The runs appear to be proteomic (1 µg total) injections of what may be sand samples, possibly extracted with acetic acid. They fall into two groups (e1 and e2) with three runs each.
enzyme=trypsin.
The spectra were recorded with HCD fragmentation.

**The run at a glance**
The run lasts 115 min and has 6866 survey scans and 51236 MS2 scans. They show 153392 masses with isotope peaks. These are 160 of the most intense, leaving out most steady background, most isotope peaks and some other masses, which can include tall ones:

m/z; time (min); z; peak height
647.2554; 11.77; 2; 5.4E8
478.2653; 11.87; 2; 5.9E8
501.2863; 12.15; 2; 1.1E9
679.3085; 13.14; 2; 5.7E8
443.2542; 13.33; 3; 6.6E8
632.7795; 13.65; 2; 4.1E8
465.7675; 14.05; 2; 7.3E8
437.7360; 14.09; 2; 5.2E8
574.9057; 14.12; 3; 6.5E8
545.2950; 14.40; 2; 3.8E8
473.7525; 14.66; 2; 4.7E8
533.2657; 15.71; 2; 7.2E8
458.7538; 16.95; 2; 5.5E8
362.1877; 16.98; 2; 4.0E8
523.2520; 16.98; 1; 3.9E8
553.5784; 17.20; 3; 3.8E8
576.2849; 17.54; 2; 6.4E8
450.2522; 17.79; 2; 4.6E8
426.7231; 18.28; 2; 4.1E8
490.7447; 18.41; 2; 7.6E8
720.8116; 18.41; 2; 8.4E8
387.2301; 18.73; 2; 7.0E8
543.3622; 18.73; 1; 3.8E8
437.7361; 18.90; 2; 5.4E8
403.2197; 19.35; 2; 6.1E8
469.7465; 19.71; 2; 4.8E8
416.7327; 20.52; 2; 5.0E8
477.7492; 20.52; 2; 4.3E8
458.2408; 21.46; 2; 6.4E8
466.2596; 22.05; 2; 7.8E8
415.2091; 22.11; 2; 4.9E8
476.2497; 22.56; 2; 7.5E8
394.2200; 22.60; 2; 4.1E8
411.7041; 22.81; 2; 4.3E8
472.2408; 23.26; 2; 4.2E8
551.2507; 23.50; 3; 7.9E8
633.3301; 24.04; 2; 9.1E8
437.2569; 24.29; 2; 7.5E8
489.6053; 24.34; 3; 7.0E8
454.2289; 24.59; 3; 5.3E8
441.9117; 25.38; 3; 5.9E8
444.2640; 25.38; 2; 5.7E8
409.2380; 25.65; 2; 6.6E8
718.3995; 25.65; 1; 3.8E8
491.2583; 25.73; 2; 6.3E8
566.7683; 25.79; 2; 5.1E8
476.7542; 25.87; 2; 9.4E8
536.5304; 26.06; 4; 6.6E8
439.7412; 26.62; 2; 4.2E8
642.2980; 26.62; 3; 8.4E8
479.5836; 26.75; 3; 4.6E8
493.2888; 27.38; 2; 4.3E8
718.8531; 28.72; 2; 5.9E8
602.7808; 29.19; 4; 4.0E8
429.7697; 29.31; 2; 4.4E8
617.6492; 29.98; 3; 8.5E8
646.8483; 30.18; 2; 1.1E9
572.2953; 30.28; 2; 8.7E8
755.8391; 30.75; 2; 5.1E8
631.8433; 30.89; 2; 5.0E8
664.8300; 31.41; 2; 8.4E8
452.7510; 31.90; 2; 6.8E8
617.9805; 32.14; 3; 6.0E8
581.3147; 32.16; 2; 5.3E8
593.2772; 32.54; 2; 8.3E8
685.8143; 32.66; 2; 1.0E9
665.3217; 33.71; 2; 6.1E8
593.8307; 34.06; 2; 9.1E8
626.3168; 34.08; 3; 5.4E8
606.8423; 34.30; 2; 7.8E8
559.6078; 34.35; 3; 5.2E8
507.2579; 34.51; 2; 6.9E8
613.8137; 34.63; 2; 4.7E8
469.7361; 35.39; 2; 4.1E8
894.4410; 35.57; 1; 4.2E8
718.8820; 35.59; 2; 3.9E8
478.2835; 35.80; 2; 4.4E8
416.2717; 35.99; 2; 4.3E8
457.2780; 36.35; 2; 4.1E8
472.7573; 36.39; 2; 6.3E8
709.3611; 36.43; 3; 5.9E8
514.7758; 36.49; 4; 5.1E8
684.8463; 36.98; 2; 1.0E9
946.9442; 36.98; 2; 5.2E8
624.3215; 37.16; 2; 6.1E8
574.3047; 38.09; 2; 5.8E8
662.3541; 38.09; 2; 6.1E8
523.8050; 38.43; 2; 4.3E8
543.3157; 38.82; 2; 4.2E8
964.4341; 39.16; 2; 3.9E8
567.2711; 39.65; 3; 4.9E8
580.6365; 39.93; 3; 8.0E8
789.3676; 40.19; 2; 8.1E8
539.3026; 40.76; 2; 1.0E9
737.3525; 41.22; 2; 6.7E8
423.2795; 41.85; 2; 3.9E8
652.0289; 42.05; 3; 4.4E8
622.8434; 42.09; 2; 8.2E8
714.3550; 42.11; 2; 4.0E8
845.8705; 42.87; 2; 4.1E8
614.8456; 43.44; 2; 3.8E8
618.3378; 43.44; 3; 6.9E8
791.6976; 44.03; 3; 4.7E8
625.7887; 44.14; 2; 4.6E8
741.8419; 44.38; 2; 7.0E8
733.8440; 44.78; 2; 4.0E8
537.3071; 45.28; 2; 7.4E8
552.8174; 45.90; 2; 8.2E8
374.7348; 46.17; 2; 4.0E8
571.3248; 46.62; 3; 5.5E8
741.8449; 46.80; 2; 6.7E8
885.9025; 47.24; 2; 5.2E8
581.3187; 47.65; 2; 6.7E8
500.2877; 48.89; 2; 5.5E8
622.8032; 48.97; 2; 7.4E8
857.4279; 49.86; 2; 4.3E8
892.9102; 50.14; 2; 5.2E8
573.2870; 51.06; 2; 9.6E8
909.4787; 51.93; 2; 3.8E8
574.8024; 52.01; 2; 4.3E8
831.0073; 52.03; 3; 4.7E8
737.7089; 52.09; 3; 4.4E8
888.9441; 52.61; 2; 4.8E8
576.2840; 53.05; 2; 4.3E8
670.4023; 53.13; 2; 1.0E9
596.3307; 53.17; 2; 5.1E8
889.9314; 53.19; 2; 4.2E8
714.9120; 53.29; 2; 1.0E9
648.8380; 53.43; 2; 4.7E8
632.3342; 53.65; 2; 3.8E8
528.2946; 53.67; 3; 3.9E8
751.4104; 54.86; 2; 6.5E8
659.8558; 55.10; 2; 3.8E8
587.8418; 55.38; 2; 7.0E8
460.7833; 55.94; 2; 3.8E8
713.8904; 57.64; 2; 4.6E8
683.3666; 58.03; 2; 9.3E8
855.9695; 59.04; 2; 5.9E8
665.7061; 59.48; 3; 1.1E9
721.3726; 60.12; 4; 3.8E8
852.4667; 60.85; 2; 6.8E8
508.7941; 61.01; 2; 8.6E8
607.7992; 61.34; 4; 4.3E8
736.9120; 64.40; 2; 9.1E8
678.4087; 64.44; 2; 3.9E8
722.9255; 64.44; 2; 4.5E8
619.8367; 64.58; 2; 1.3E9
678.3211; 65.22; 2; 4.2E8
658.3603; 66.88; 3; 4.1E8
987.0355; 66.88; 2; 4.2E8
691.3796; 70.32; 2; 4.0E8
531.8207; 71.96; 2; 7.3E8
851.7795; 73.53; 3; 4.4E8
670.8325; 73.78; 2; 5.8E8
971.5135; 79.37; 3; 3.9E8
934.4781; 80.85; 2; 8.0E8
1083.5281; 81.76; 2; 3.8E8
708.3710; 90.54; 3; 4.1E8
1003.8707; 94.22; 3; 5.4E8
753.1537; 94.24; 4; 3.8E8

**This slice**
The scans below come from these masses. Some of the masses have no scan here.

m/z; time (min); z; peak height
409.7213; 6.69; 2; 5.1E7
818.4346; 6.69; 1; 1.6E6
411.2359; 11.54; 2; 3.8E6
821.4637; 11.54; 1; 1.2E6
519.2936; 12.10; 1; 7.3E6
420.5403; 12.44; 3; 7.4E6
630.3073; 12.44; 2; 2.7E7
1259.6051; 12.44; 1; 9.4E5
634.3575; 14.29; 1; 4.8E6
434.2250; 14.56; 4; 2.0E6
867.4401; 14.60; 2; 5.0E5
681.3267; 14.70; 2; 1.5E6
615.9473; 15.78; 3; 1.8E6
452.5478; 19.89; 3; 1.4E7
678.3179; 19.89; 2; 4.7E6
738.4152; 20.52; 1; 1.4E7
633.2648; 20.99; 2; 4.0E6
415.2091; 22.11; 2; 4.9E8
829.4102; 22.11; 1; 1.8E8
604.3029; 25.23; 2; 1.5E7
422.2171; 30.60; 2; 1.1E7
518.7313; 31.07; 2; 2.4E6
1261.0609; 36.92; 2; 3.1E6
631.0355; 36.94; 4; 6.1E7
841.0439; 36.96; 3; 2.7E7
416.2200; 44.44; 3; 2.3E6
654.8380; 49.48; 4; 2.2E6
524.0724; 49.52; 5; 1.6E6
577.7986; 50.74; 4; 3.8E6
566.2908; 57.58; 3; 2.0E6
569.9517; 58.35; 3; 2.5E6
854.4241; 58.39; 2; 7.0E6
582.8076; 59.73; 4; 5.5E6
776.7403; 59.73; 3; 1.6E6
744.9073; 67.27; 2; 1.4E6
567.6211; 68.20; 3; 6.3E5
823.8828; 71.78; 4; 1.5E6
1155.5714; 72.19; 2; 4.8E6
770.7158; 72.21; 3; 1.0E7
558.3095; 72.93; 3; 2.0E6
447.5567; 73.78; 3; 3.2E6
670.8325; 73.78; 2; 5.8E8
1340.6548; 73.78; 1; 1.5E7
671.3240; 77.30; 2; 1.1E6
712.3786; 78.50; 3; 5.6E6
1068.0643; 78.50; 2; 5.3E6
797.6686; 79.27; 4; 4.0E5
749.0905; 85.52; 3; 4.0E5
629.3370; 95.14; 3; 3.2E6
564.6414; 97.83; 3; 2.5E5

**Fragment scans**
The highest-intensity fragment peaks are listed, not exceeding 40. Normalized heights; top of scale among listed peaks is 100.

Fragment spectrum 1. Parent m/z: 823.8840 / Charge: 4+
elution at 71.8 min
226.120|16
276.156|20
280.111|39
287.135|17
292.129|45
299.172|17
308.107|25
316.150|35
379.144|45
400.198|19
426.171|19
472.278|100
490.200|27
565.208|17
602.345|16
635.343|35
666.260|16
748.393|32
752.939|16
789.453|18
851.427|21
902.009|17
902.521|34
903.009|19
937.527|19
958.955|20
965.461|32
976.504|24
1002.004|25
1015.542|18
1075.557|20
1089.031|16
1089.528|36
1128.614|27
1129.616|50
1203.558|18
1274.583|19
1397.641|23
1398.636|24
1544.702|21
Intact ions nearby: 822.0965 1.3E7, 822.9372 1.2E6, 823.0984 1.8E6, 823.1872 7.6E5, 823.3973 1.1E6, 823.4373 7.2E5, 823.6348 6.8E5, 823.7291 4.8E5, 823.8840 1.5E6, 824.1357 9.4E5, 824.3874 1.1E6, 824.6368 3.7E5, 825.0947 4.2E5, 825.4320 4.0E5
Assigned peaks: [(276.156, "y2"), (472.278, "y4"), (635.343, "y5"), (851.427, "y7"), (965.461, "y8"), (1397.641, "y13"), (1544.702, "y14"), (308.107, "b2"), (379.144, "b3"), (565.208, "b5"), (666.260, "b6"), (280.111, "a2"), (287.135, "int TAN"), (299.172, "int AVQ"), (1398.636, "y13 13C")]
Rank 1: C(+57.02)FAADTANQAATNAVQIFGGNGFNSEYPVEK selected as M+1 (85%)

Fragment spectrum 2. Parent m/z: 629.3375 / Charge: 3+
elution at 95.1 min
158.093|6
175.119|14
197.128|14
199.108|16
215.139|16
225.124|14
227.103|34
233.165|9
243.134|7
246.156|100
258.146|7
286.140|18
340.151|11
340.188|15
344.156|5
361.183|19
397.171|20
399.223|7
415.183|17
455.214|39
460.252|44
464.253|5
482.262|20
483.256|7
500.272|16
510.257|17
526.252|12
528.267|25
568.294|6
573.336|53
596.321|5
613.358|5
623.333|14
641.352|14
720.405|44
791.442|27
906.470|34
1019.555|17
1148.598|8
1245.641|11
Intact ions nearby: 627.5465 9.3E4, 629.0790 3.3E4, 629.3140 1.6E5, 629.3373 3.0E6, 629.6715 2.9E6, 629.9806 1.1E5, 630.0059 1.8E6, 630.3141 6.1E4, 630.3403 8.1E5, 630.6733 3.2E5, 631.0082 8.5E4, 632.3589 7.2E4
Assigned peaks: [(175.119, "y1"), (246.156, "y2"), (361.183, "y3"), (460.252, "y4"), (573.336, "y5"), (720.405, "y6"), (791.442, "y7"), (906.470, "y8"), (1019.555, "y9"), (1148.598, "y10"), (1245.641, "y11"), (623.333, "y11^2"), (243.134, "b2"), (415.183, "b4"), (528.267, "b5"), (641.352, "b6"), (158.093, "y1-NH3"), (344.156, "y3-NH3"), (225.124, "b2-H2O"), (340.151, "b3-H2O"), (397.171, "b4-H2O"), (510.257, "b5-H2O"), (215.139, "a2"), (500.272, "a5"), (613.358, "a6"), (199.108, "int PE-CO"), (227.103, "int PE"), (286.140, "int LDG"), (340.188, "int IPE"), (399.223, "int LDGI"), (455.214, "int PELD"), (526.252, "int PELDA")]
Rank 1: ELDGIIPELDAFIVDAR (99%)

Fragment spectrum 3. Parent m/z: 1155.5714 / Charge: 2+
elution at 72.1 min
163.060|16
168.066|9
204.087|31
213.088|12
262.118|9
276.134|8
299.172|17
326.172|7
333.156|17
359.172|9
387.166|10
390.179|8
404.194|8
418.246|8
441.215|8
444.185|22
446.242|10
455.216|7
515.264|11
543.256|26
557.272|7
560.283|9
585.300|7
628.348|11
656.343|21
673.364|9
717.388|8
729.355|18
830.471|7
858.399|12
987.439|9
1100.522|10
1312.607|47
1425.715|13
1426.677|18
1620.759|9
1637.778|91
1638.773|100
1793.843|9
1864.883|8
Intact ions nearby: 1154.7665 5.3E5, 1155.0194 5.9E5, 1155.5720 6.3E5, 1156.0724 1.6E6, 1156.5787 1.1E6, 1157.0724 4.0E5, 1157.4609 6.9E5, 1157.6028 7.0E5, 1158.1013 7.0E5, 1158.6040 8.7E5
Assigned peaks: [(585.300, "y4"), (729.355, "y6"), (858.399, "y7"), (987.439, "y8"), (1100.522, "y9"), (1312.607, "y11"), (1425.715, "y12"), (1637.778, "y14"), (1793.843, "y16"), (1864.883, "y17"), (299.172, "b3"), (446.242, "b4"), (673.364, "b7"), (1638.773, "b16"), (557.272, "b6-NH3"), (656.343, "b7-NH3"), (1620.759, "b16-H2O"), (418.246, "a4"), (213.088, "int PD"), (262.118, "int NF"), (276.134, "int FQ"), (326.172, "int PDI"), (333.156, "int ANF"), (390.179, "int NFAG"), (404.194, "int ANFA"), (455.216, "int PDLE")]
Rank 1: IANFAGVPDIPDLEEGSFQYK (99%)

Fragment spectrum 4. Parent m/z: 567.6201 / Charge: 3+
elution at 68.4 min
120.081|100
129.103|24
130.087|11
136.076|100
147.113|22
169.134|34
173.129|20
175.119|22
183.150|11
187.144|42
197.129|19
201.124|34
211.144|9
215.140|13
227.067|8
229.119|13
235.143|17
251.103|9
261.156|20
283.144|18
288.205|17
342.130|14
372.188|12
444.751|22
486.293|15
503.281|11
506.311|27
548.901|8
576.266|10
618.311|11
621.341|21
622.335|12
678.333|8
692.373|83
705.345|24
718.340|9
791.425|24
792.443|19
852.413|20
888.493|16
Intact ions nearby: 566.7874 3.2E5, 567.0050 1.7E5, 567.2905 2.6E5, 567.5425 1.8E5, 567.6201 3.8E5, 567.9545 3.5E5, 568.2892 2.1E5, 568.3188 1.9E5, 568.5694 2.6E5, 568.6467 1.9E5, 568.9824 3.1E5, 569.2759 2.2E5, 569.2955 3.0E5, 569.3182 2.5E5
Assigned peaks: [(147.113, "y1"), (261.156, "y2"), (503.281, "y4"), (618.311, "y5"), (705.345, "y6"), (852.413, "y7"), (129.103, "y1-H2O"), (130.087, "y1-NH3"), (372.188, "y3-H2O"), (718.340, "b7-H2O"), (235.143, "a2"), (120.081, "Imm-F"), (136.076, "Imm-Y")]
Rank 1: YVGDTLSIFSDIENK (90%)

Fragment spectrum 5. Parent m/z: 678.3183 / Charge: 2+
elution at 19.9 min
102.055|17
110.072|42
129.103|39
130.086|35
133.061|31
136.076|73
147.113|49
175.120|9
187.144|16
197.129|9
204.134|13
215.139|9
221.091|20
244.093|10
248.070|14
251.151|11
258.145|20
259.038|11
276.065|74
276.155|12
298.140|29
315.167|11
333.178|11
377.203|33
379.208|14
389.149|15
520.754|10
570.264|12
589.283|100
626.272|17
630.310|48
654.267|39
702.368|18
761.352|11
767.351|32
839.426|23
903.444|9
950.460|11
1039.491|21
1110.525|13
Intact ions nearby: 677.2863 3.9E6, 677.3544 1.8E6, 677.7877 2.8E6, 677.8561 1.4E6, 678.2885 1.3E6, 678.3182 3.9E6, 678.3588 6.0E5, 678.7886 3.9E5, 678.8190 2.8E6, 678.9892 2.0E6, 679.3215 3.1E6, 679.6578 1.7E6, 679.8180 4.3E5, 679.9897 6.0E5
Assigned peaks: [(147.113, "y1"), (276.155, "y2"), (377.203, "y3"), (589.283, "y5"), (702.368, "y6"), (839.426, "y7"), (276.065, "b2"), (389.149, "b3"), (654.267, "b5"), (767.351, "b6"), (129.103, "y1-H2O"), (130.086, "y1-NH3"), (258.145, "y2-H2O"), (950.460, "y8-NH3"), (248.070, "a2"), (626.272, "a5"), (251.151, "int HI"), (379.208, "int IQH"), (102.055, "Imm-E"), (110.072, "Imm-H")]
Rank 1: DC(+57.02)IQHIPDTEK (99%)

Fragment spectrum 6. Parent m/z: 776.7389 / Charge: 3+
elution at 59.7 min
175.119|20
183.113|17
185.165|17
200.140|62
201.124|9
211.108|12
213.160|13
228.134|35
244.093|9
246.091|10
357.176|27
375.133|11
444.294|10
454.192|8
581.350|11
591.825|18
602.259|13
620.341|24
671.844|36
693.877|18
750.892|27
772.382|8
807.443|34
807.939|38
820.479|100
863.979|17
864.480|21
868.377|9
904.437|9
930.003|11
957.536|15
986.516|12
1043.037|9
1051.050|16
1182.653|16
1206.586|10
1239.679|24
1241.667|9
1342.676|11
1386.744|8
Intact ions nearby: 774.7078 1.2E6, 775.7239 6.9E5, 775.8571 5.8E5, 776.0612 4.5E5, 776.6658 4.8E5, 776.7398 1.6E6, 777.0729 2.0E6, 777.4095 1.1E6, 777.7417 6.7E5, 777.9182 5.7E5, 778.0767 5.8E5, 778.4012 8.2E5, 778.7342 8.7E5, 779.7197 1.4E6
Assigned peaks: [(175.119, "y1"), (444.294, "y4"), (581.350, "y5"), (820.479, "y8"), (957.536, "y9"), (1182.653, "y11"), (591.825, "y11^2"), (1239.679, "y12"), (620.341, "y12^2"), (1386.744, "y13"), (693.877, "y13^2"), (750.892, "y14^2"), (807.443, "y15^2"), (863.979, "y16^2"), (986.516, "y18^2"), (1051.050, "y19^2"), (228.134, "b2"), (357.176, "b3"), (602.259, "b5"), (211.108, "b2-NH3"), (454.192, "b4-NH3"), (200.140, "a2"), (185.165, "int VL-CO"), (213.160, "int VL"), (244.093, "int EN"), (246.091, "int NM"), (375.133, "int ENM"), (807.939, "y15^2 13C"), (864.480, "y16^2 13C")]
Rank 1: NLENMILNFGPQHPAAHGVLR (99%)

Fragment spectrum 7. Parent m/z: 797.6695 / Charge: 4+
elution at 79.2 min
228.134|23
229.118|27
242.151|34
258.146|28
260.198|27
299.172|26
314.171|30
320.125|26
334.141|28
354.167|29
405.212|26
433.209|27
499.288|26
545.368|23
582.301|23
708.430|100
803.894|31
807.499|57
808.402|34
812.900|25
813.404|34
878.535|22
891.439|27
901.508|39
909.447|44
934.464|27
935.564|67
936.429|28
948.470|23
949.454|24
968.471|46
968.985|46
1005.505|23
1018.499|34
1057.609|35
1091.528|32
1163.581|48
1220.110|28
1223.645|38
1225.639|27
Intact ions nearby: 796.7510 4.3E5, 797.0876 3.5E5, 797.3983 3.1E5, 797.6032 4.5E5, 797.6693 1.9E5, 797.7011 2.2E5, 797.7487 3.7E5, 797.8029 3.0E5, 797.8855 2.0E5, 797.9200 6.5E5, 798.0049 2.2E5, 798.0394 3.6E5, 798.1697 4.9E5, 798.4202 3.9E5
Assigned peaks: [(260.198, "y2"), (545.368, "y5"), (708.430, "y6"), (807.499, "y7"), (878.535, "y8"), (935.564, "y9"), (314.171, "b3"), (812.900, "b14^2"), (1091.528, "b19^2"), (803.894, "b14-H2O^2"), (968.471, "b17-H2O^2"), (228.134, "int GAV"), (299.172, "int AGAV"), (813.404, "b14^2 13C")]
Rank 1: LAELMEEHKEELATLESLDAGAVYTLALK (90%)

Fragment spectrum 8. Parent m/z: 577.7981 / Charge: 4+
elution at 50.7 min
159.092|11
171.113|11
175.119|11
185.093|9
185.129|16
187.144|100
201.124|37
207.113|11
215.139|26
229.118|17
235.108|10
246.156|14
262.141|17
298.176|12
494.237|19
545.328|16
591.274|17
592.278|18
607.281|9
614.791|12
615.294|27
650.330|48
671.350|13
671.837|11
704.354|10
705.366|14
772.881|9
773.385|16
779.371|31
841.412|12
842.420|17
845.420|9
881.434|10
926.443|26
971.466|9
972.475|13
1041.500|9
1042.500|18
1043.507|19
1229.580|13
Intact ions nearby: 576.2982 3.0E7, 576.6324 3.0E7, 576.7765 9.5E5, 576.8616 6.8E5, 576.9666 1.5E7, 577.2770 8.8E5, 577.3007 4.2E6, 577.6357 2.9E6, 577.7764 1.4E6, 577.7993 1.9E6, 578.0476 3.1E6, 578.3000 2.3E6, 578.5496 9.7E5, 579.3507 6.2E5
Assigned peaks: [(262.141, "y2"), (545.328, "y5"), (845.420, "y14^2"), (215.139, "b2"), (187.144, "a2")]
Rank 1: TLVAYATHYEHSQYVGLLDK (60%)
Probable second peptide in the scan: ALTTIWAEHLSEEAR/3 at m/z 576.30, with y1 175.119, b2 185.129, y2 246.156, y5 591.274, y6 704.354, y7 841.412, y9 1041.500

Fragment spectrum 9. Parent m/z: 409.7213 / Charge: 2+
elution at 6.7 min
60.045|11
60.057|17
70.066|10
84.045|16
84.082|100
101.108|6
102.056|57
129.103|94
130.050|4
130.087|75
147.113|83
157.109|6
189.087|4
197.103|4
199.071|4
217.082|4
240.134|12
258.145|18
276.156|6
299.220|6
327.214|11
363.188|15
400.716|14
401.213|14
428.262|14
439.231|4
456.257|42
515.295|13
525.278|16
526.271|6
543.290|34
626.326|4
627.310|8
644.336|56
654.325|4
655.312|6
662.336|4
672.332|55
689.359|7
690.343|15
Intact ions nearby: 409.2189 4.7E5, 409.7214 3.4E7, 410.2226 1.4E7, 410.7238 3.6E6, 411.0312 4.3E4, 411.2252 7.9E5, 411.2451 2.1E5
Assigned peaks: [(147.113, "y1"), (276.156, "y2"), (363.188, "y3"), (662.336, "y6"), (327.214, "b3"), (456.257, "b4"), (543.290, "b5"), (672.332, "b6"), (129.103, "y1-H2O"), (130.087, "y1-NH3"), (258.145, "y2-H2O"), (197.103, "b2-NH3"), (439.231, "b4-NH3"), (525.278, "b5-H2O"), (654.325, "b6-H2O"), (299.220, "a3"), (428.262, "a4"), (515.295, "a5"), (644.336, "a6"), (400.716, "precursor-H2O^2"), (401.213, "precursor-NH3^2"), (189.087, "int ES-CO"), (199.071, "int ES-H2O"), (217.082, "int ES"), (60.045, "Imm-S"), (84.045, "Imm-E-H2O"), (84.082, "Imm-K-NH3"), (101.108, "Imm-K"), (102.056, "Imm-E")]
Rank 1: RGLESEK (99%)

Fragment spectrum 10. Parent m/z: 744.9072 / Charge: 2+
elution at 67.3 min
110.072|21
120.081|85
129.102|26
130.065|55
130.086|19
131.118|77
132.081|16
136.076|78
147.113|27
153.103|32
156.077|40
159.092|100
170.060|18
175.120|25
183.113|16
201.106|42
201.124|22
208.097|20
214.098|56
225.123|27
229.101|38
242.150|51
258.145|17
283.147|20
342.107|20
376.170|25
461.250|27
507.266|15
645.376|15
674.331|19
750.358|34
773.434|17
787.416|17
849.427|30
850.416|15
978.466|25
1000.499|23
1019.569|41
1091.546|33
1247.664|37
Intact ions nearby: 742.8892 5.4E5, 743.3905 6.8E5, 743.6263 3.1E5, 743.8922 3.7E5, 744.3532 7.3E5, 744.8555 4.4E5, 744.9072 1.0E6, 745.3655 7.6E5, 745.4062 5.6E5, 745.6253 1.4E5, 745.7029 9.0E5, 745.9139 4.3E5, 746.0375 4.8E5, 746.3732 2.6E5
Assigned peaks: [(147.113, "y1"), (461.250, "y3"), (645.376, "y5"), (773.434, "y6"), (1019.569, "y8"), (1247.664, "y10"), (242.150, "b2"), (129.102, "y1-H2O"), (130.086, "y1-NH3"), (258.145, "y2-NH3"), (225.123, "b2-NH3"), (376.170, "int PMF"), (674.331, "int PMFVQA"), (120.081, "Imm-F"), (159.092, "Imm-W")]
Rank 1: LQPMFVQALWQK (99%)
Probable second peptide in the scan: WNTENQLGTVIEVNEQFGR/3 at m/z 745.37, with y1 175.120, y4 507.266, y6 750.358, y7 849.427, y8 978.466, y9 1091.546

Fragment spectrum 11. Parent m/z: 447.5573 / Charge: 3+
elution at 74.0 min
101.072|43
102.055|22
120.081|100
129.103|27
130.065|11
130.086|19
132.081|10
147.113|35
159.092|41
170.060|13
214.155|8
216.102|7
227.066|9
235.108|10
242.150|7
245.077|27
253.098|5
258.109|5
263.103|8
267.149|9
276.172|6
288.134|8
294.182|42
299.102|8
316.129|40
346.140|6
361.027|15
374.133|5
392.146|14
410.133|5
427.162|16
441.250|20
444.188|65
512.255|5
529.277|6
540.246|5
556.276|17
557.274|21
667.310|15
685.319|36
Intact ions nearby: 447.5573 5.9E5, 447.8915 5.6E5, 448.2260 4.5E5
Assigned peaks: [(147.113, "y1"), (294.182, "y2"), (441.250, "y3"), (556.276, "y4"), (685.319, "y5"), (316.129, "b2"), (444.188, "b3"), (557.274, "b4"), (129.103, "y1-H2O"), (130.086, "y1-NH3"), (276.172, "y2-H2O"), (667.310, "y5-H2O"), (427.162, "b3-NH3"), (540.246, "b4-NH3"), (288.134, "a2"), (529.277, "a4"), (214.155, "int QL-CO"), (227.066, "int ED-H2O"), (235.108, "int DF-CO"), (242.150, "int QL"), (245.077, "int ED"), (258.109, "int EQ"), (263.103, "int DF"), (374.133, "int EDF-H2O"), (392.146, "int EDF"), (101.072, "Imm-Q"), (102.055, "Imm-E"), (120.081, "Imm-F"), (159.092, "Imm-W")]
Rank 1: WEQLVEDFFK (99%)

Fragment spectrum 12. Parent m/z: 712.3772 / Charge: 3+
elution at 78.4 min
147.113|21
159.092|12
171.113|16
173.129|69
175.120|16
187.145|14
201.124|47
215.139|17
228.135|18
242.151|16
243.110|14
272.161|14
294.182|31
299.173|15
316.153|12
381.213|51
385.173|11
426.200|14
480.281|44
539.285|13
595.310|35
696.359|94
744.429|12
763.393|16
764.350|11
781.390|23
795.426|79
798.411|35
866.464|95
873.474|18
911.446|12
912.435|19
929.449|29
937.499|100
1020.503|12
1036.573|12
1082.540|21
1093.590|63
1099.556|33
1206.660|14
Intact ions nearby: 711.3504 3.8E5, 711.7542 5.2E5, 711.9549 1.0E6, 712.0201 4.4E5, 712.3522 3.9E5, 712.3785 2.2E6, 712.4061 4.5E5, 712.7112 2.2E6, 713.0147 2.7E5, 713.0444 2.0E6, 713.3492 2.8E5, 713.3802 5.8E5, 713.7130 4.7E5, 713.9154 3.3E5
Assigned peaks: [(147.113, "y1"), (294.182, "y2"), (381.213, "y3"), (480.281, "y4"), (595.310, "y5"), (696.359, "y6"), (795.426, "y7"), (866.464, "y8"), (937.499, "y9"), (1036.573, "y10"), (1093.590, "y11"), (201.124, "b2"), (272.161, "b3"), (798.411, "b8"), (929.449, "b9"), (1099.556, "b11"), (426.200, "b5-NH3"), (539.285, "b6-NH3"), (781.390, "b8-NH3"), (911.446, "b9-H2O"), (1082.540, "b11-NH3"), (173.129, "a2"), (171.113, "int GL"), (228.135, "int GVA"), (242.151, "int LQ"), (243.110, "int QN"), (299.173, "int LAN"), (316.153, "int VTD")]
Rank 1: SLANGLQNMLGVAAVTDVSFK (99%)

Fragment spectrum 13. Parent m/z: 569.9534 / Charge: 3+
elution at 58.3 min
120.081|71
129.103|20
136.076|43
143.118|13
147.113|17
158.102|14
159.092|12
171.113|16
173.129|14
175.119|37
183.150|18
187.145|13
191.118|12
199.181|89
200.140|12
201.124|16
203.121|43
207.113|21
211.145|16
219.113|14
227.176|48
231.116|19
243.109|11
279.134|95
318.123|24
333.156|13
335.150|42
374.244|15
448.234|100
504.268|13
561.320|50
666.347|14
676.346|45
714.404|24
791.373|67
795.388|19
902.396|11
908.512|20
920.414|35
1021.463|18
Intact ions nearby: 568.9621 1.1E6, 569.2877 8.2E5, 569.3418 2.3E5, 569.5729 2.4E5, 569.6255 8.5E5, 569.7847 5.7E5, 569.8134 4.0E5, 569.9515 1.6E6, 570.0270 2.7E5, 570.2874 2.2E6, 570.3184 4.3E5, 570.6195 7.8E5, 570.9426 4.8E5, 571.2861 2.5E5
Assigned peaks: [(175.119, "y1"), (335.150, "y2"), (448.234, "y3"), (561.320, "y4"), (676.346, "y5"), (791.373, "y6"), (920.414, "y7"), (1021.463, "y8"), (227.176, "b2"), (374.244, "b3"), (318.123, "y2-NH3"), (902.396, "y7-H2O"), (199.181, "a2"), (191.118, "int FA-CO"), (219.113, "int FA"), (243.109, "int NQ"), (333.156, "int FAN"), (120.081, "Imm-F")]
Rank 1: LLFANQTEDDILC(+57.02)R (99%)

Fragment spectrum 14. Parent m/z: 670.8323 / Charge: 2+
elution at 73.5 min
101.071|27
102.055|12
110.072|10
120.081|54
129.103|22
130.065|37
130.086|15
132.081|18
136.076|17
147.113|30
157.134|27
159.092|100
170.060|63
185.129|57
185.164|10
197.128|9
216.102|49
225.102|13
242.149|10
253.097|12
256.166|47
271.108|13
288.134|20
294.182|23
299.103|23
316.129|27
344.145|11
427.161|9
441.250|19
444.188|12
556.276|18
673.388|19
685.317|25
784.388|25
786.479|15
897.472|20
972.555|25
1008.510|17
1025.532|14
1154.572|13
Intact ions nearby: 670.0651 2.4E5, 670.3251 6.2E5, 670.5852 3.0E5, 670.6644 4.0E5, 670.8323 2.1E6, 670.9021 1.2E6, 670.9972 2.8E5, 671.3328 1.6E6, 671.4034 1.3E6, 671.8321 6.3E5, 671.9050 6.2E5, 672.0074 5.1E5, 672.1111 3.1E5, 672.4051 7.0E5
Same neutral mass as scan 11, at another charge and at about the same time. The peaks in common include scan 11's b2, b3, y1, y2, y3, y4 and y5.
Assigned peaks: [(147.113, "y1"), (294.182, "y2"), (441.250, "y3"), (556.276, "y4"), (685.317, "y5"), (784.388, "y6"), (897.472, "y7"), (1025.532, "y8"), (1154.572, "y9"), (316.129, "b2"), (444.188, "b3"), (129.103, "y1-H2O"), (130.086, "y1-NH3"), (1008.510, "y8-NH3"), (427.161, "b3-NH3"), (288.134, "a2"), (242.149, "int QL"), (344.145, "int VED"), (101.071, "Imm-Q"), (102.055, "Imm-E"), (120.081, "Imm-F"), (159.092, "Imm-W")]
Rank 1: WEQLVEDFFK (99%)

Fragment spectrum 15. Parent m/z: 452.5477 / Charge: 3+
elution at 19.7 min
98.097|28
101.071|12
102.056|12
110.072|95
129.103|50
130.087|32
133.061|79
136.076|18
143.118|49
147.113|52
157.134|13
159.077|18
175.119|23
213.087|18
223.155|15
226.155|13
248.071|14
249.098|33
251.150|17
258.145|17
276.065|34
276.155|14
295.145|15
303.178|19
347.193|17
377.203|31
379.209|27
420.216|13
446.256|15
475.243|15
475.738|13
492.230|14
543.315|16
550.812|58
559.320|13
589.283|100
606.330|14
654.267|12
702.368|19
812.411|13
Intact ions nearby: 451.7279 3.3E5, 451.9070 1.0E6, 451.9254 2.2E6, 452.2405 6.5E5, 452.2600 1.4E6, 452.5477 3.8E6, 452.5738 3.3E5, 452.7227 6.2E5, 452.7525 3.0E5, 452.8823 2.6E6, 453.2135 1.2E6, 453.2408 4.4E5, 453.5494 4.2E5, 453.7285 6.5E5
The same neutral mass as scan 5, in a different charge state and at about the same time. Recurring here: scan 5's b2, b5, y1, y2, y3, y5 and y6.
Assigned peaks: [(147.113, "y1"), (276.155, "y2"), (377.203, "y3"), (492.230, "y4"), (589.283, "y5"), (295.145, "y5^2"), (702.368, "y6"), (420.216, "y7^2"), (276.065, "b2"), (654.267, "b5"), (129.103, "y1-H2O"), (130.087, "y1-NH3"), (258.145, "y2-H2O"), (475.243, "y8-H2O^2"), (475.738, "y8-NH3^2"), (248.071, "a2"), (213.087, "int PD"), (223.155, "int HI-CO"), (251.150, "int HI"), (379.209, "int IQH"), (101.071, "Imm-Q"), (102.056, "Imm-E"), (110.072, "Imm-H")]
Rank 1: DC(+57.02)IQHIPDTEK (99%)

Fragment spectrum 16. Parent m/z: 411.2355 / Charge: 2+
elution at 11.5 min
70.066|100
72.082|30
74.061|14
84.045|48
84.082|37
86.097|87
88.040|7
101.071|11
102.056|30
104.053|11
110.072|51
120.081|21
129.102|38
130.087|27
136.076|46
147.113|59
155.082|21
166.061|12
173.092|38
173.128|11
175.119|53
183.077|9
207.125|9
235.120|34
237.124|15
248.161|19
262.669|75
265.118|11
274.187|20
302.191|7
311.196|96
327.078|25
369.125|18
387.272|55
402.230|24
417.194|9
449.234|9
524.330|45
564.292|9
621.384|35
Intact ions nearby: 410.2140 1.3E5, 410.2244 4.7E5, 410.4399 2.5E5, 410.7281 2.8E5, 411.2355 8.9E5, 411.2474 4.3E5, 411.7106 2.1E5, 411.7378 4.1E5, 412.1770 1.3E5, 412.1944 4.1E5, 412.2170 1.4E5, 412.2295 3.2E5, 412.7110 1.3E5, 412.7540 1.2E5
Assigned peaks: [(175.119, "y1"), (274.187, "y2"), (387.272, "y3"), (524.330, "y4"), (262.669, "y4^2"), (621.384, "y5"), (311.196, "y5^2"), (183.077, "b2-H2O"), (102.056, "a1"), (173.092, "a2"), (402.230, "precursor-H2O^2"), (207.125, "int PH-CO"), (235.120, "int PH"), (70.066, "Imm-P"), (72.082, "Imm-V"), (84.045, "Imm-E-H2O"), (86.097, "Imm-L/I"), (110.072, "Imm-H")]
Rank 1: EAPHLVR (99%)

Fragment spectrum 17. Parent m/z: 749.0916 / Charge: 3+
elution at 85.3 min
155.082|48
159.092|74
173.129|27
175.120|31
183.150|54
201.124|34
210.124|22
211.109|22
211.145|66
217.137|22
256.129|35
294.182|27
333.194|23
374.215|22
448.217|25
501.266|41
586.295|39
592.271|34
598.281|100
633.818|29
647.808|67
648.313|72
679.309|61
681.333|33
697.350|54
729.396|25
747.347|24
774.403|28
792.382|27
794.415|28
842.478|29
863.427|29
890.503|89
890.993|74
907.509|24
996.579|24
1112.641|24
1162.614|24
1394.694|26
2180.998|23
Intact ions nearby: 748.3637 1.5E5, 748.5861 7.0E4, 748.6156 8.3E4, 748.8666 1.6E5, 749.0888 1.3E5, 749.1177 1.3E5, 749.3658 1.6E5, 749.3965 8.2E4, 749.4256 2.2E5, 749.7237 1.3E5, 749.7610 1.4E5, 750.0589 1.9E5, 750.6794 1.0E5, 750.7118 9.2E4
Assigned peaks: [(333.194, "y2"), (681.333, "y5"), (794.415, "y6"), (907.509, "y7"), (890.503, "y15^2"), (155.082, "b2"), (256.129, "b3"), (159.092, "Imm-W")]
Rank 1: GPTPLPLIGNLHQLIYNAWK (90%)

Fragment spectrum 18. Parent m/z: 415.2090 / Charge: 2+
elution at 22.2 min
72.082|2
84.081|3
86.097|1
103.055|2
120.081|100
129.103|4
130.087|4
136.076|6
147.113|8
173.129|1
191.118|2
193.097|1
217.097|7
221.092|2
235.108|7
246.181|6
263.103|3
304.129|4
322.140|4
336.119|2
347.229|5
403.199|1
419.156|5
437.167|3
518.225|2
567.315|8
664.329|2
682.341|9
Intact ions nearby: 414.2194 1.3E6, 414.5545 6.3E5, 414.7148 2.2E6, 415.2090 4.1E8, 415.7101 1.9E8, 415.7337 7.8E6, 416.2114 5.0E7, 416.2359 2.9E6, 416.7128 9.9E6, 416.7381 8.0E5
Assigned peaks: [(147.113, "y1"), (246.181, "y2"), (347.229, "y3"), (567.315, "y5"), (682.341, "y6"), (263.103, "b2"), (129.103, "y1-H2O"), (130.087, "y1-NH3"), (664.329, "y6-H2O"), (235.108, "a2"), (193.097, "int GY-CO"), (221.092, "int GY"), (304.129, "int GYT-H2O"), (322.140, "int GYT"), (336.119, "int DGY"), (437.167, "int DGYT"), (72.082, "Imm-V"), (84.081, "Imm-K-NH3"), (120.081, "Imm-F"), (136.076, "Imm-Y")]
Rank 1: FDGYTVK (99%)

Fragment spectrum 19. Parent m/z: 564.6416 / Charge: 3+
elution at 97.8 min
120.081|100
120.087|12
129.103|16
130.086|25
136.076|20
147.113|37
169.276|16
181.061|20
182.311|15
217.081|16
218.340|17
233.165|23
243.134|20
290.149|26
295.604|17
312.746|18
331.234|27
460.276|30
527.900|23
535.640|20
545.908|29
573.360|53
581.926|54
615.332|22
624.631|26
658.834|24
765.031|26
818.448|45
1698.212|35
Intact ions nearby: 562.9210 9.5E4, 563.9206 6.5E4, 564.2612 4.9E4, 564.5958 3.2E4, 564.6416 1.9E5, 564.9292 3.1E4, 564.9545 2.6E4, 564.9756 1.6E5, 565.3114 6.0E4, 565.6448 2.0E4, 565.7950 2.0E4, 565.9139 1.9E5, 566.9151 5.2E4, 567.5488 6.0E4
Assigned peaks: [(147.113, "y1"), (331.234, "y3"), (460.276, "y4"), (573.360, "y5"), (818.448, "y7"), (290.149, "b3"), (129.103, "y1-H2O"), (130.086, "y1-NH3"), (243.134, "int IE"), (120.081, "Imm-F")]
Rank 1: AAFIETLQNMLEALK (90%)

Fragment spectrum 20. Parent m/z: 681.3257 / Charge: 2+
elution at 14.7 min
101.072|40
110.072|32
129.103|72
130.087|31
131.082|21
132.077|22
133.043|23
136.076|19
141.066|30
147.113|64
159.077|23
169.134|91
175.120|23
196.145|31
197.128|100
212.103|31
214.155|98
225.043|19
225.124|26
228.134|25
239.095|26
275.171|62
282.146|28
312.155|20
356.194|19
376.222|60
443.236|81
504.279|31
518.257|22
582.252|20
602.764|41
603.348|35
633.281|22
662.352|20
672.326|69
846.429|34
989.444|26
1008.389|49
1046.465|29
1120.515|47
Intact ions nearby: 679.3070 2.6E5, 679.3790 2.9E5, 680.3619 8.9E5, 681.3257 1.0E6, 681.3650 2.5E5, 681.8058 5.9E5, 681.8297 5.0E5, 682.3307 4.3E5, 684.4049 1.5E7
Assigned peaks: [(147.113, "y1"), (275.171, "y3"), (376.222, "y4"), (504.279, "y5"), (603.348, "y6"), (846.429, "y8"), (1120.515, "y11"), (356.194, "b4"), (129.103, "y1-H2O"), (130.087, "y1-NH3"), (989.444, "y9-NH3"), (1046.465, "y10-NH3"), (225.124, "b2-NH3"), (282.146, "b3-NH3"), (101.072, "a1"), (214.155, "a2"), (672.326, "precursor-H2O^2"), (131.082, "int TG-CO"), (141.066, "int TG-H2O"), (159.077, "int TG"), (228.134, "int VQ"), (133.043, "Imm-C(cam)")]
Rank 1: QLGGC(+57.02)NEVQTGAK (90%)

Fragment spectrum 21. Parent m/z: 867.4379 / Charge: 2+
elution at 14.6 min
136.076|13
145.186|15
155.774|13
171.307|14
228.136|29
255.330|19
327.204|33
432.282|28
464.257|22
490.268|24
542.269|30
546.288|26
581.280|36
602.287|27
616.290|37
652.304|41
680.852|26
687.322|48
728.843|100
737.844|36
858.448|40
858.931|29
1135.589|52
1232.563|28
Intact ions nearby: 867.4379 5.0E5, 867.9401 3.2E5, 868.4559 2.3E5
Assigned peaks: [(432.282, "y4"), (1135.589, "y11"), (228.136, "b2"), (616.290, "b11^2"), (687.322, "b13^2"), (737.844, "b14^2"), (581.280, "b5-H2O"), (728.843, "b14-H2O^2"), (858.931, "precursor-NH3^2")]
Rank 1: LNFSHGTHEAHAATIK (90%)

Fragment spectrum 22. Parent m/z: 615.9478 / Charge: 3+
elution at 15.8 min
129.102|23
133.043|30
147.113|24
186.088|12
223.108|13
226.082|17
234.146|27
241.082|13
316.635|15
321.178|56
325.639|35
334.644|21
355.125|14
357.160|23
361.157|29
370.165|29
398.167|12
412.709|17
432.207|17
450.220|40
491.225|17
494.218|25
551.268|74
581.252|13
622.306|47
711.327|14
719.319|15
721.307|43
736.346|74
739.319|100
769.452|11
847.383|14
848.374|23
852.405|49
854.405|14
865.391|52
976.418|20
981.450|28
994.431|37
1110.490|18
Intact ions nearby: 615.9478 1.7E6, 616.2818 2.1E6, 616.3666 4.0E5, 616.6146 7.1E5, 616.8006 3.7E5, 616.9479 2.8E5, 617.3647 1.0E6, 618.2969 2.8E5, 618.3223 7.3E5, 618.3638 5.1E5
Assigned peaks: [(147.113, "y1"), (234.146, "y2"), (321.178, "y3"), (450.220, "y4"), (551.268, "y5"), (622.306, "y6"), (736.346, "y7"), (865.391, "y8"), (994.431, "y9"), (357.160, "b3"), (494.218, "b4"), (581.252, "b5"), (334.644, "b6^2"), (739.319, "b7"), (370.165, "b7^2"), (852.405, "b8"), (981.450, "b9"), (491.225, "b9^2"), (1110.490, "b10"), (129.102, "y1-H2O"), (432.207, "y4-H2O"), (719.319, "y7-NH3"), (847.383, "y8-H2O"), (848.374, "y8-NH3"), (976.418, "y9-H2O"), (325.639, "b6-H2O^2"), (721.307, "b7-H2O"), (361.157, "b7-H2O^2"), (133.043, "a1"), (711.327, "a7"), (186.088, "int NA")]
Rank 1: C(+57.02)PVHSSALEENATESSK (99%)

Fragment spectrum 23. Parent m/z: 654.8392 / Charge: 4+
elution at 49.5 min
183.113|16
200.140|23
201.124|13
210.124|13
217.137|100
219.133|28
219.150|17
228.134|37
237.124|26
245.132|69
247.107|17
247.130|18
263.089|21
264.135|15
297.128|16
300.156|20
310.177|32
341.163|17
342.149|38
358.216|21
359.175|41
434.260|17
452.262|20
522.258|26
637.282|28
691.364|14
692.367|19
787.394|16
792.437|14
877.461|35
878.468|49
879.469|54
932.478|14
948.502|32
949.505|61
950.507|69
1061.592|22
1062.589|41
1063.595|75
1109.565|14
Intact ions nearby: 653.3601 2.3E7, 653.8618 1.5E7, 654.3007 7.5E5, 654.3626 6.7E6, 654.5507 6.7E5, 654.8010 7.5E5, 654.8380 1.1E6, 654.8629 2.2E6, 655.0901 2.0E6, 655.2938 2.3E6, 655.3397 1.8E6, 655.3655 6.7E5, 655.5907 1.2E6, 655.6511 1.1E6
Assigned peaks: [(310.177, "y2"), (522.258, "y4"), (1109.565, "y9"), (300.156, "b3"), (948.502, "b10"), (879.469, "b17^2")]
Rank 1: VAEVLANGGHDVTMIHLSHLPDYK (90%)

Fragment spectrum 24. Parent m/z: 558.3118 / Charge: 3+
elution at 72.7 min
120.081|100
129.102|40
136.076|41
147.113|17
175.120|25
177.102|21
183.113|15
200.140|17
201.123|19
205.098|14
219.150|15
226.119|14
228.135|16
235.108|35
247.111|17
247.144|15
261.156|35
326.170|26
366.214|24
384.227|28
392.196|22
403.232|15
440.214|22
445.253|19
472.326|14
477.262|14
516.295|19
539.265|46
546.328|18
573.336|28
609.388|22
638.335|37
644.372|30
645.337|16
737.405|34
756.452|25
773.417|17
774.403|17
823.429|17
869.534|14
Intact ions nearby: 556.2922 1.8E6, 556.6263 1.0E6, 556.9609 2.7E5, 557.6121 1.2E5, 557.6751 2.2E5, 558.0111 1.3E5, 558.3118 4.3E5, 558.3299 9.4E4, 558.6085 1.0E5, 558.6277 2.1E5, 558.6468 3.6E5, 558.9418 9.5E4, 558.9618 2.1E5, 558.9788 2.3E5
Assigned peaks: [(147.113, "y1"), (261.156, "y2"), (392.196, "y3"), (539.265, "y4"), (638.335, "y5"), (737.405, "y6"), (228.135, "b2"), (384.227, "b4"), (823.429, "b8"), (129.102, "y1-H2O"), (366.214, "b4-H2O"), (200.140, "a2"), (219.150, "int VF-CO"), (247.144, "int VF"), (326.170, "int PLD"), (440.214, "int PLDN"), (120.081, "Imm-F")]
Rank 1: QVGVPLDNIVVFMNK (99%)

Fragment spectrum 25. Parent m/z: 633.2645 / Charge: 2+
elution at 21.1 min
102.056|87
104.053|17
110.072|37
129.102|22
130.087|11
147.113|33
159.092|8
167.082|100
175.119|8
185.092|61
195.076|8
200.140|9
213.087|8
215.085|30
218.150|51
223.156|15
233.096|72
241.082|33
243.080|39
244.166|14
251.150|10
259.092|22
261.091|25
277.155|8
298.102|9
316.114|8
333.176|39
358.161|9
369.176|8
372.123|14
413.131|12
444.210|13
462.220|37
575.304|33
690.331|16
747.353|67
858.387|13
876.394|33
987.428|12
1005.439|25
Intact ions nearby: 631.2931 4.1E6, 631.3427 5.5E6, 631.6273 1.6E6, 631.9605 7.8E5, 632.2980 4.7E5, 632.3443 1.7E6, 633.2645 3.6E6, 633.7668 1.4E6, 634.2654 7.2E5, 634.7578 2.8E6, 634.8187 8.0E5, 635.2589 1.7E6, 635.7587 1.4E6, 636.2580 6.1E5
Assigned peaks: [(147.113, "y1"), (218.150, "y2"), (333.176, "y3"), (462.220, "y4"), (575.304, "y5"), (690.331, "y6"), (747.353, "y7"), (876.394, "y8"), (1005.439, "y9"), (261.091, "b2"), (129.102, "y1-H2O"), (130.087, "y1-NH3"), (200.140, "y2-H2O"), (444.210, "y4-H2O"), (858.387, "y8-H2O"), (987.428, "y9-H2O"), (243.080, "b2-H2O"), (372.123, "b3-H2O"), (102.056, "a1"), (233.096, "a2"), (241.082, "int EE-H2O"), (259.092, "int EE"), (298.102, "int EEG-H2O"), (316.114, "int EEG"), (358.161, "int DIE"), (104.053, "Imm-M")]
Rank 1: EMEEGDIEDAK (99%)

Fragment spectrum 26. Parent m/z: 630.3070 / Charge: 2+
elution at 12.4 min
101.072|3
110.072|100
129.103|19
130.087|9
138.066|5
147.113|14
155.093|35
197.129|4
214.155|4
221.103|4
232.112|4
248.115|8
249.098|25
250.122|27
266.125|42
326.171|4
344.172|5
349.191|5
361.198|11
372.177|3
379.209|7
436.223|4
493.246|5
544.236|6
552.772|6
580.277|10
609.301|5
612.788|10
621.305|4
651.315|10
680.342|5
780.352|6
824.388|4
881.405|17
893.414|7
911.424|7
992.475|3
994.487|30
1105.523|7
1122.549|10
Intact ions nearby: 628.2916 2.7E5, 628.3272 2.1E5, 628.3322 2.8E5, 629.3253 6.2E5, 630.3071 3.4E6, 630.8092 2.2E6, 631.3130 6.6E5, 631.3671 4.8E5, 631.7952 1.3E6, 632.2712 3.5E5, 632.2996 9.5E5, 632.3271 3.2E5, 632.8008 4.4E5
Assigned peaks: [(147.113, "y1"), (250.122, "y2"), (349.191, "y3"), (436.223, "y4"), (493.246, "y5"), (580.277, "y6"), (651.315, "y7"), (780.352, "y8"), (881.405, "y9"), (994.487, "y10"), (1122.549, "y11"), (266.125, "b2"), (379.209, "b3"), (609.301, "b5"), (680.342, "b6"), (824.388, "b8"), (911.424, "b9"), (129.103, "y1-H2O"), (130.087, "y1-NH3"), (232.112, "y2-H2O"), (1105.523, "y11-NH3"), (552.772, "y11-H2O^2"), (248.115, "b2-H2O"), (249.098, "b2-NH3"), (361.198, "b3-H2O"), (893.414, "b9-H2O"), (992.475, "b10-H2O"), (621.305, "precursor-H2O^2"), (101.072, "Imm-Q"), (110.072, "Imm-H")]
Rank 1: HQLTEASGSVCK (99%)

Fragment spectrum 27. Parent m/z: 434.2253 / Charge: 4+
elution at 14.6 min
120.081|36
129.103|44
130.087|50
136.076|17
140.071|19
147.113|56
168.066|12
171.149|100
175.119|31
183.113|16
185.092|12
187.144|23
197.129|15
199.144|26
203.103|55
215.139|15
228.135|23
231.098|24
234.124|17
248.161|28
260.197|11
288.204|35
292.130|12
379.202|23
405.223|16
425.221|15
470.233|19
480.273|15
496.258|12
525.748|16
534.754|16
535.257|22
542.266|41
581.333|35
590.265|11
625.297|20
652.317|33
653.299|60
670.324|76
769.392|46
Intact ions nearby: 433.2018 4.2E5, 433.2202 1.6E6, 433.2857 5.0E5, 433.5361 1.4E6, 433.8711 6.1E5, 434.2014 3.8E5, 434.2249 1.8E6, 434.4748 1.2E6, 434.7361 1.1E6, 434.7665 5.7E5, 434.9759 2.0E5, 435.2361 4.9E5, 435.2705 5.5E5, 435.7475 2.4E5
Assigned peaks: [(147.113, "y1"), (260.197, "y2"), (379.202, "y11^3"), (228.135, "b2"), (129.103, "y1-H2O"), (130.087, "y1-NH3"), (120.081, "Imm-F")]
Rank 1: LNFSHGTHEAHAATIK (90%)

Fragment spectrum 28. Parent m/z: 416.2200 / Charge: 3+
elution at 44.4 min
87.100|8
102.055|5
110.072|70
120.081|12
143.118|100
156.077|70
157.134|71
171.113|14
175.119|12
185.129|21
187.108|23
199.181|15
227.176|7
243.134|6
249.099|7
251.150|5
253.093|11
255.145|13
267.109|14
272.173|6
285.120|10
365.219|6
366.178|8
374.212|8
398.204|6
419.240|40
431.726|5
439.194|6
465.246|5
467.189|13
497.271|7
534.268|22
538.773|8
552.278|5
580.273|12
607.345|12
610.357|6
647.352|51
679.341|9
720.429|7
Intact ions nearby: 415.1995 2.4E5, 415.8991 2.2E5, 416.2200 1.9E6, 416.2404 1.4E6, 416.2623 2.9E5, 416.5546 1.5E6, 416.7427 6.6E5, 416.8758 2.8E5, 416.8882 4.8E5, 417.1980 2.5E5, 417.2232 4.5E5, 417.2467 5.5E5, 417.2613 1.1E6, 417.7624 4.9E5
Assigned peaks: [(156.077, "y1"), (285.120, "y2"), (398.204, "y3"), (497.271, "y4"), (610.357, "y5"), (374.212, "y6^2"), (431.726, "y7^2"), (538.773, "y9^2"), (171.113, "b2"), (267.109, "y2-H2O"), (143.118, "a2"), (243.134, "int IE"), (251.150, "int HL"), (253.093, "int DH"), (366.178, "int DHL"), (465.246, "int VDHL"), (467.189, "int DVDH"), (102.055, "Imm-E"), (110.072, "Imm-H")]
Rank 1: GLDVDHLVIEH (99%)

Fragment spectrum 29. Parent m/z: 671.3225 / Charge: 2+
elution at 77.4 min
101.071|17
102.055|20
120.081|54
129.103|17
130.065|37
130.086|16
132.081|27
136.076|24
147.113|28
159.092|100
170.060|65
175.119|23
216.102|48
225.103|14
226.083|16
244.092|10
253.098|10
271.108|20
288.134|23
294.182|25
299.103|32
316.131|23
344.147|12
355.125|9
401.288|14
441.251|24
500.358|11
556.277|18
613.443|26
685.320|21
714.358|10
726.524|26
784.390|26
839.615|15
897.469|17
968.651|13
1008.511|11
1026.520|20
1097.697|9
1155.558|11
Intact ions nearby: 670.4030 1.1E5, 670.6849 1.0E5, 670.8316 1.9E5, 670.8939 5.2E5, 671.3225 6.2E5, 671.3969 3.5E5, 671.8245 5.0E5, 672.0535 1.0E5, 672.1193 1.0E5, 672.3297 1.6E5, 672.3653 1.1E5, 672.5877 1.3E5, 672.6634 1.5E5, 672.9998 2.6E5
Against scan 11, the neutral mass is about 0.98 Da heavier. Recurring here: scan 11's b2, y1, y2, y3, y4 and y5.
Assigned peaks: [(147.113, "y1"), (294.182, "y2"), (441.251, "y3"), (556.277, "y4"), (685.320, "y5"), (784.390, "y6"), (897.469, "y7"), (1026.520, "y8"), (1155.558, "y9"), (316.131, "b2"), (129.103, "y1-H2O"), (130.086, "y1-NH3"), (1008.511, "y8-H2O"), (288.134, "a2"), (344.147, "int VED"), (102.055, "Imm-E"), (120.081, "Imm-F"), (159.092, "Imm-W")]
Rank 1: WEQ(+0.98)LVEDFFK (99%)

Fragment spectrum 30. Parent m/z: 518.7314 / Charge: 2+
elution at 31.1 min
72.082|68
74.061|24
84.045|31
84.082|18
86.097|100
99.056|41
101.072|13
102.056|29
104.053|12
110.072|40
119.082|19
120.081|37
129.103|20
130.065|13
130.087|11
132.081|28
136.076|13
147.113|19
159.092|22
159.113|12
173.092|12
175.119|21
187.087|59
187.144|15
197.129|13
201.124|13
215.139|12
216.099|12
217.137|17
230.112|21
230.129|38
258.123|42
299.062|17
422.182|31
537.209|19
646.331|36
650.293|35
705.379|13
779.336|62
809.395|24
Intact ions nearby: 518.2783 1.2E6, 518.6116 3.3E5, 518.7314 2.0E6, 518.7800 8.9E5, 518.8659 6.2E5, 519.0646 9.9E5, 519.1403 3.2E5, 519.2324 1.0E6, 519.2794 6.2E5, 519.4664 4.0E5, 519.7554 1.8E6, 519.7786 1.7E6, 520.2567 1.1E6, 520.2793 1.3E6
Assigned peaks: [(175.119, "y1"), (422.182, "y3"), (537.209, "y4"), (650.293, "y5"), (779.336, "y6"), (258.123, "b2"), (230.129, "a2"), (84.045, "Imm-E-H2O"), (86.097, "Imm-L/I"), (102.056, "Imm-E"), (159.092, "Imm-W")]
Rank 1: AWELDSC(+57.02)R (99%)

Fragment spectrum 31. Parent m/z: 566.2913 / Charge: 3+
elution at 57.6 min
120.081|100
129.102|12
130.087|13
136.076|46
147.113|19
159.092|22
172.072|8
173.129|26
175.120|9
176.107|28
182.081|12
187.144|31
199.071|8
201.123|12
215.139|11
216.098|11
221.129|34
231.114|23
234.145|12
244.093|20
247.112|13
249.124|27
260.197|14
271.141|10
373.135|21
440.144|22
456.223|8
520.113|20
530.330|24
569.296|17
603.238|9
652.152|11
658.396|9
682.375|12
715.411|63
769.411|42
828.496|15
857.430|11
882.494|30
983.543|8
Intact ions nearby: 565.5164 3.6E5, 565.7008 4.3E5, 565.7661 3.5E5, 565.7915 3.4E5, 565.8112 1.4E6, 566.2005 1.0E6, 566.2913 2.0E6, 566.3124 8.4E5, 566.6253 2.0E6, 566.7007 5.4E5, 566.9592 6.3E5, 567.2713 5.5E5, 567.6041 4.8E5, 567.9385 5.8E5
Assigned peaks: [(147.113, "y1"), (260.197, "y2"), (530.330, "y5"), (715.411, "y7"), (828.496, "y8"), (244.093, "b2"), (373.135, "b3"), (129.102, "y1-H2O"), (130.087, "y1-NH3"), (603.238, "b5-H2O"), (216.098, "a2"), (271.141, "int GNV"), (120.081, "Imm-F")]
Rank 1: NEEFTFTLGQGNVIK (99%)
Probable second peptide in the scan: FTISLTSFSK/2 at m/z 565.81, with y2 234.145, b2 249.124, y5 569.296, y6 682.375, y7 769.411, y8 882.494, y9 983.543

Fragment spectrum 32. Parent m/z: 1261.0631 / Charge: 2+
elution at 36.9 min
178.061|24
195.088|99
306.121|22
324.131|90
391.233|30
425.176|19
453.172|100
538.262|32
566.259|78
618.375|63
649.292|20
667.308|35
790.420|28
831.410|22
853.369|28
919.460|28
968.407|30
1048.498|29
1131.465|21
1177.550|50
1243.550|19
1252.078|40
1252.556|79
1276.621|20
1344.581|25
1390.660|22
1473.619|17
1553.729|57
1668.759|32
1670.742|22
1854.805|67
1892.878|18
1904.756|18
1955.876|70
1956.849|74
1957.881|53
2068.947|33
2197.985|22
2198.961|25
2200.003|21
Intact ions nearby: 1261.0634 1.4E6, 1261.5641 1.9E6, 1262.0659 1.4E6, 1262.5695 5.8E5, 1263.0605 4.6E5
Assigned peaks: [(391.233, "y3"), (618.375, "y5"), (790.420, "y7"), (919.460, "y8"), (1048.498, "y9"), (1177.550, "y10"), (1276.621, "y11"), (1390.660, "y12"), (1553.729, "y13"), (1668.759, "y14"), (1854.805, "y16"), (1955.876, "y17"), (2068.947, "y18"), (2197.985, "y19"), (195.088, "b2"), (324.131, "b3"), (453.172, "b4"), (566.259, "b5"), (667.308, "b6"), (853.369, "b8"), (968.407, "b9"), (1131.465, "b10"), (1344.581, "b12"), (1473.619, "b13"), (306.121, "b3-H2O"), (649.292, "b6-H2O"), (425.176, "a4"), (538.262, "a5"), (1252.078, "precursor-H2O^2"), (1252.556, "precursor-NH3^2")]
Rank 1: GHEELTGEDYNVEEEGDRAPFK (99%)

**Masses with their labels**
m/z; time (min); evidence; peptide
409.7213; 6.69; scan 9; RGLESEK
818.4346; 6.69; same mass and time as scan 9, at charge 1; RGLESEK
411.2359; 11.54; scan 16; EAPHLVR
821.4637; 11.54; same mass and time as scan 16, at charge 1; EAPHLVR
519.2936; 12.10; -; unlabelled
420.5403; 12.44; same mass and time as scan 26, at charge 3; HQLTEASGSVCK
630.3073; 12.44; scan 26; HQLTEASGSVCK
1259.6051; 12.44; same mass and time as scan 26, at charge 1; HQLTEASGSVCK
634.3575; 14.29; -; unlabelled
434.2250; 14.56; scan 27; LNFSHGTHEAHAATIK
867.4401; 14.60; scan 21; LNFSHGTHEAHAATIK
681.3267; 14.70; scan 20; QLGGC(+57.02)NEVQTGAK
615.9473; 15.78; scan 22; C(+57.02)PVHSSALEENATESSK
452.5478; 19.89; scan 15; DC(+57.02)IQHIPDTEK
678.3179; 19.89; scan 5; DC(+57.02)IQHIPDTEK
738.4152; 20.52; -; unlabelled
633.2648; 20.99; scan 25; EMEEGDIEDAK
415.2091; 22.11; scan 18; FDGYTVK
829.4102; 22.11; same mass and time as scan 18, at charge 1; FDGYTVK
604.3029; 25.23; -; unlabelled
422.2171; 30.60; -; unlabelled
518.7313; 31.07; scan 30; AWELDSC(+57.02)R
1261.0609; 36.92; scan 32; GHEELTGEDYNVEEEGDRAPFK
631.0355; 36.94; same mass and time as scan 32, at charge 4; GHEELTGEDYNVEEEGDRAPFK
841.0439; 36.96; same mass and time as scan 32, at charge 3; GHEELTGEDYNVEEEGDRAPFK
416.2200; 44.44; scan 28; GLDVDHLVIEH
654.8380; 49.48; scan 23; VAEVLANGGHDVTMIHLSHLPDYK
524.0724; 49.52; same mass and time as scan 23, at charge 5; VAEVLANGGHDVTMIHLSHLPDYK
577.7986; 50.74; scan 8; TLVAYATHYEHSQYVGLLDK (uncertain)
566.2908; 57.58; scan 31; NEEFTFTLGQGNVIK
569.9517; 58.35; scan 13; LLFANQTEDDILC(+57.02)R
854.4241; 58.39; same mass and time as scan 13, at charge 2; LLFANQTEDDILC(+57.02)R
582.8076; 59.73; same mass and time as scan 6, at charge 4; NLENMILNFGPQHPAAHGVLR
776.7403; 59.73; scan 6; NLENMILNFGPQHPAAHGVLR
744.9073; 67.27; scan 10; LQPMFVQALWQK
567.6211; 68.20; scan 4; YVGDTLSIFSDIENK
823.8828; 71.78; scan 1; C(+57.02)FAADTANQAATNAVQIFGGNGFNSEYPVEK selected as M+1
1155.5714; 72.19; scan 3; IANFAGVPDIPDLEEGSFQYK
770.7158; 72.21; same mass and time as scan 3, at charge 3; IANFAGVPDIPDLEEGSFQYK
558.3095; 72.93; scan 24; QVGVPLDNIVVFMNK
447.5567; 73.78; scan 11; WEQLVEDFFK
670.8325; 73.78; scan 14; WEQLVEDFFK
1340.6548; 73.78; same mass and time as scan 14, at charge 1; WEQLVEDFFK
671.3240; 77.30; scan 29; WEQ(+0.98)LVEDFFK
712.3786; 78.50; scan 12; SLANGLQNMLGVAAVTDVSFK
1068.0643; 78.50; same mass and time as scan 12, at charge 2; SLANGLQNMLGVAAVTDVSFK
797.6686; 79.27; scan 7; LAELMEEHKEELATLESLDAGAVYTLALK
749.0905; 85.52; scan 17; GPTPLPLIGNLHQLIYNAWK
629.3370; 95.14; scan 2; ELDGIIPELDAFIVDAR
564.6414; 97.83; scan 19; AAFIETLQNMLEALK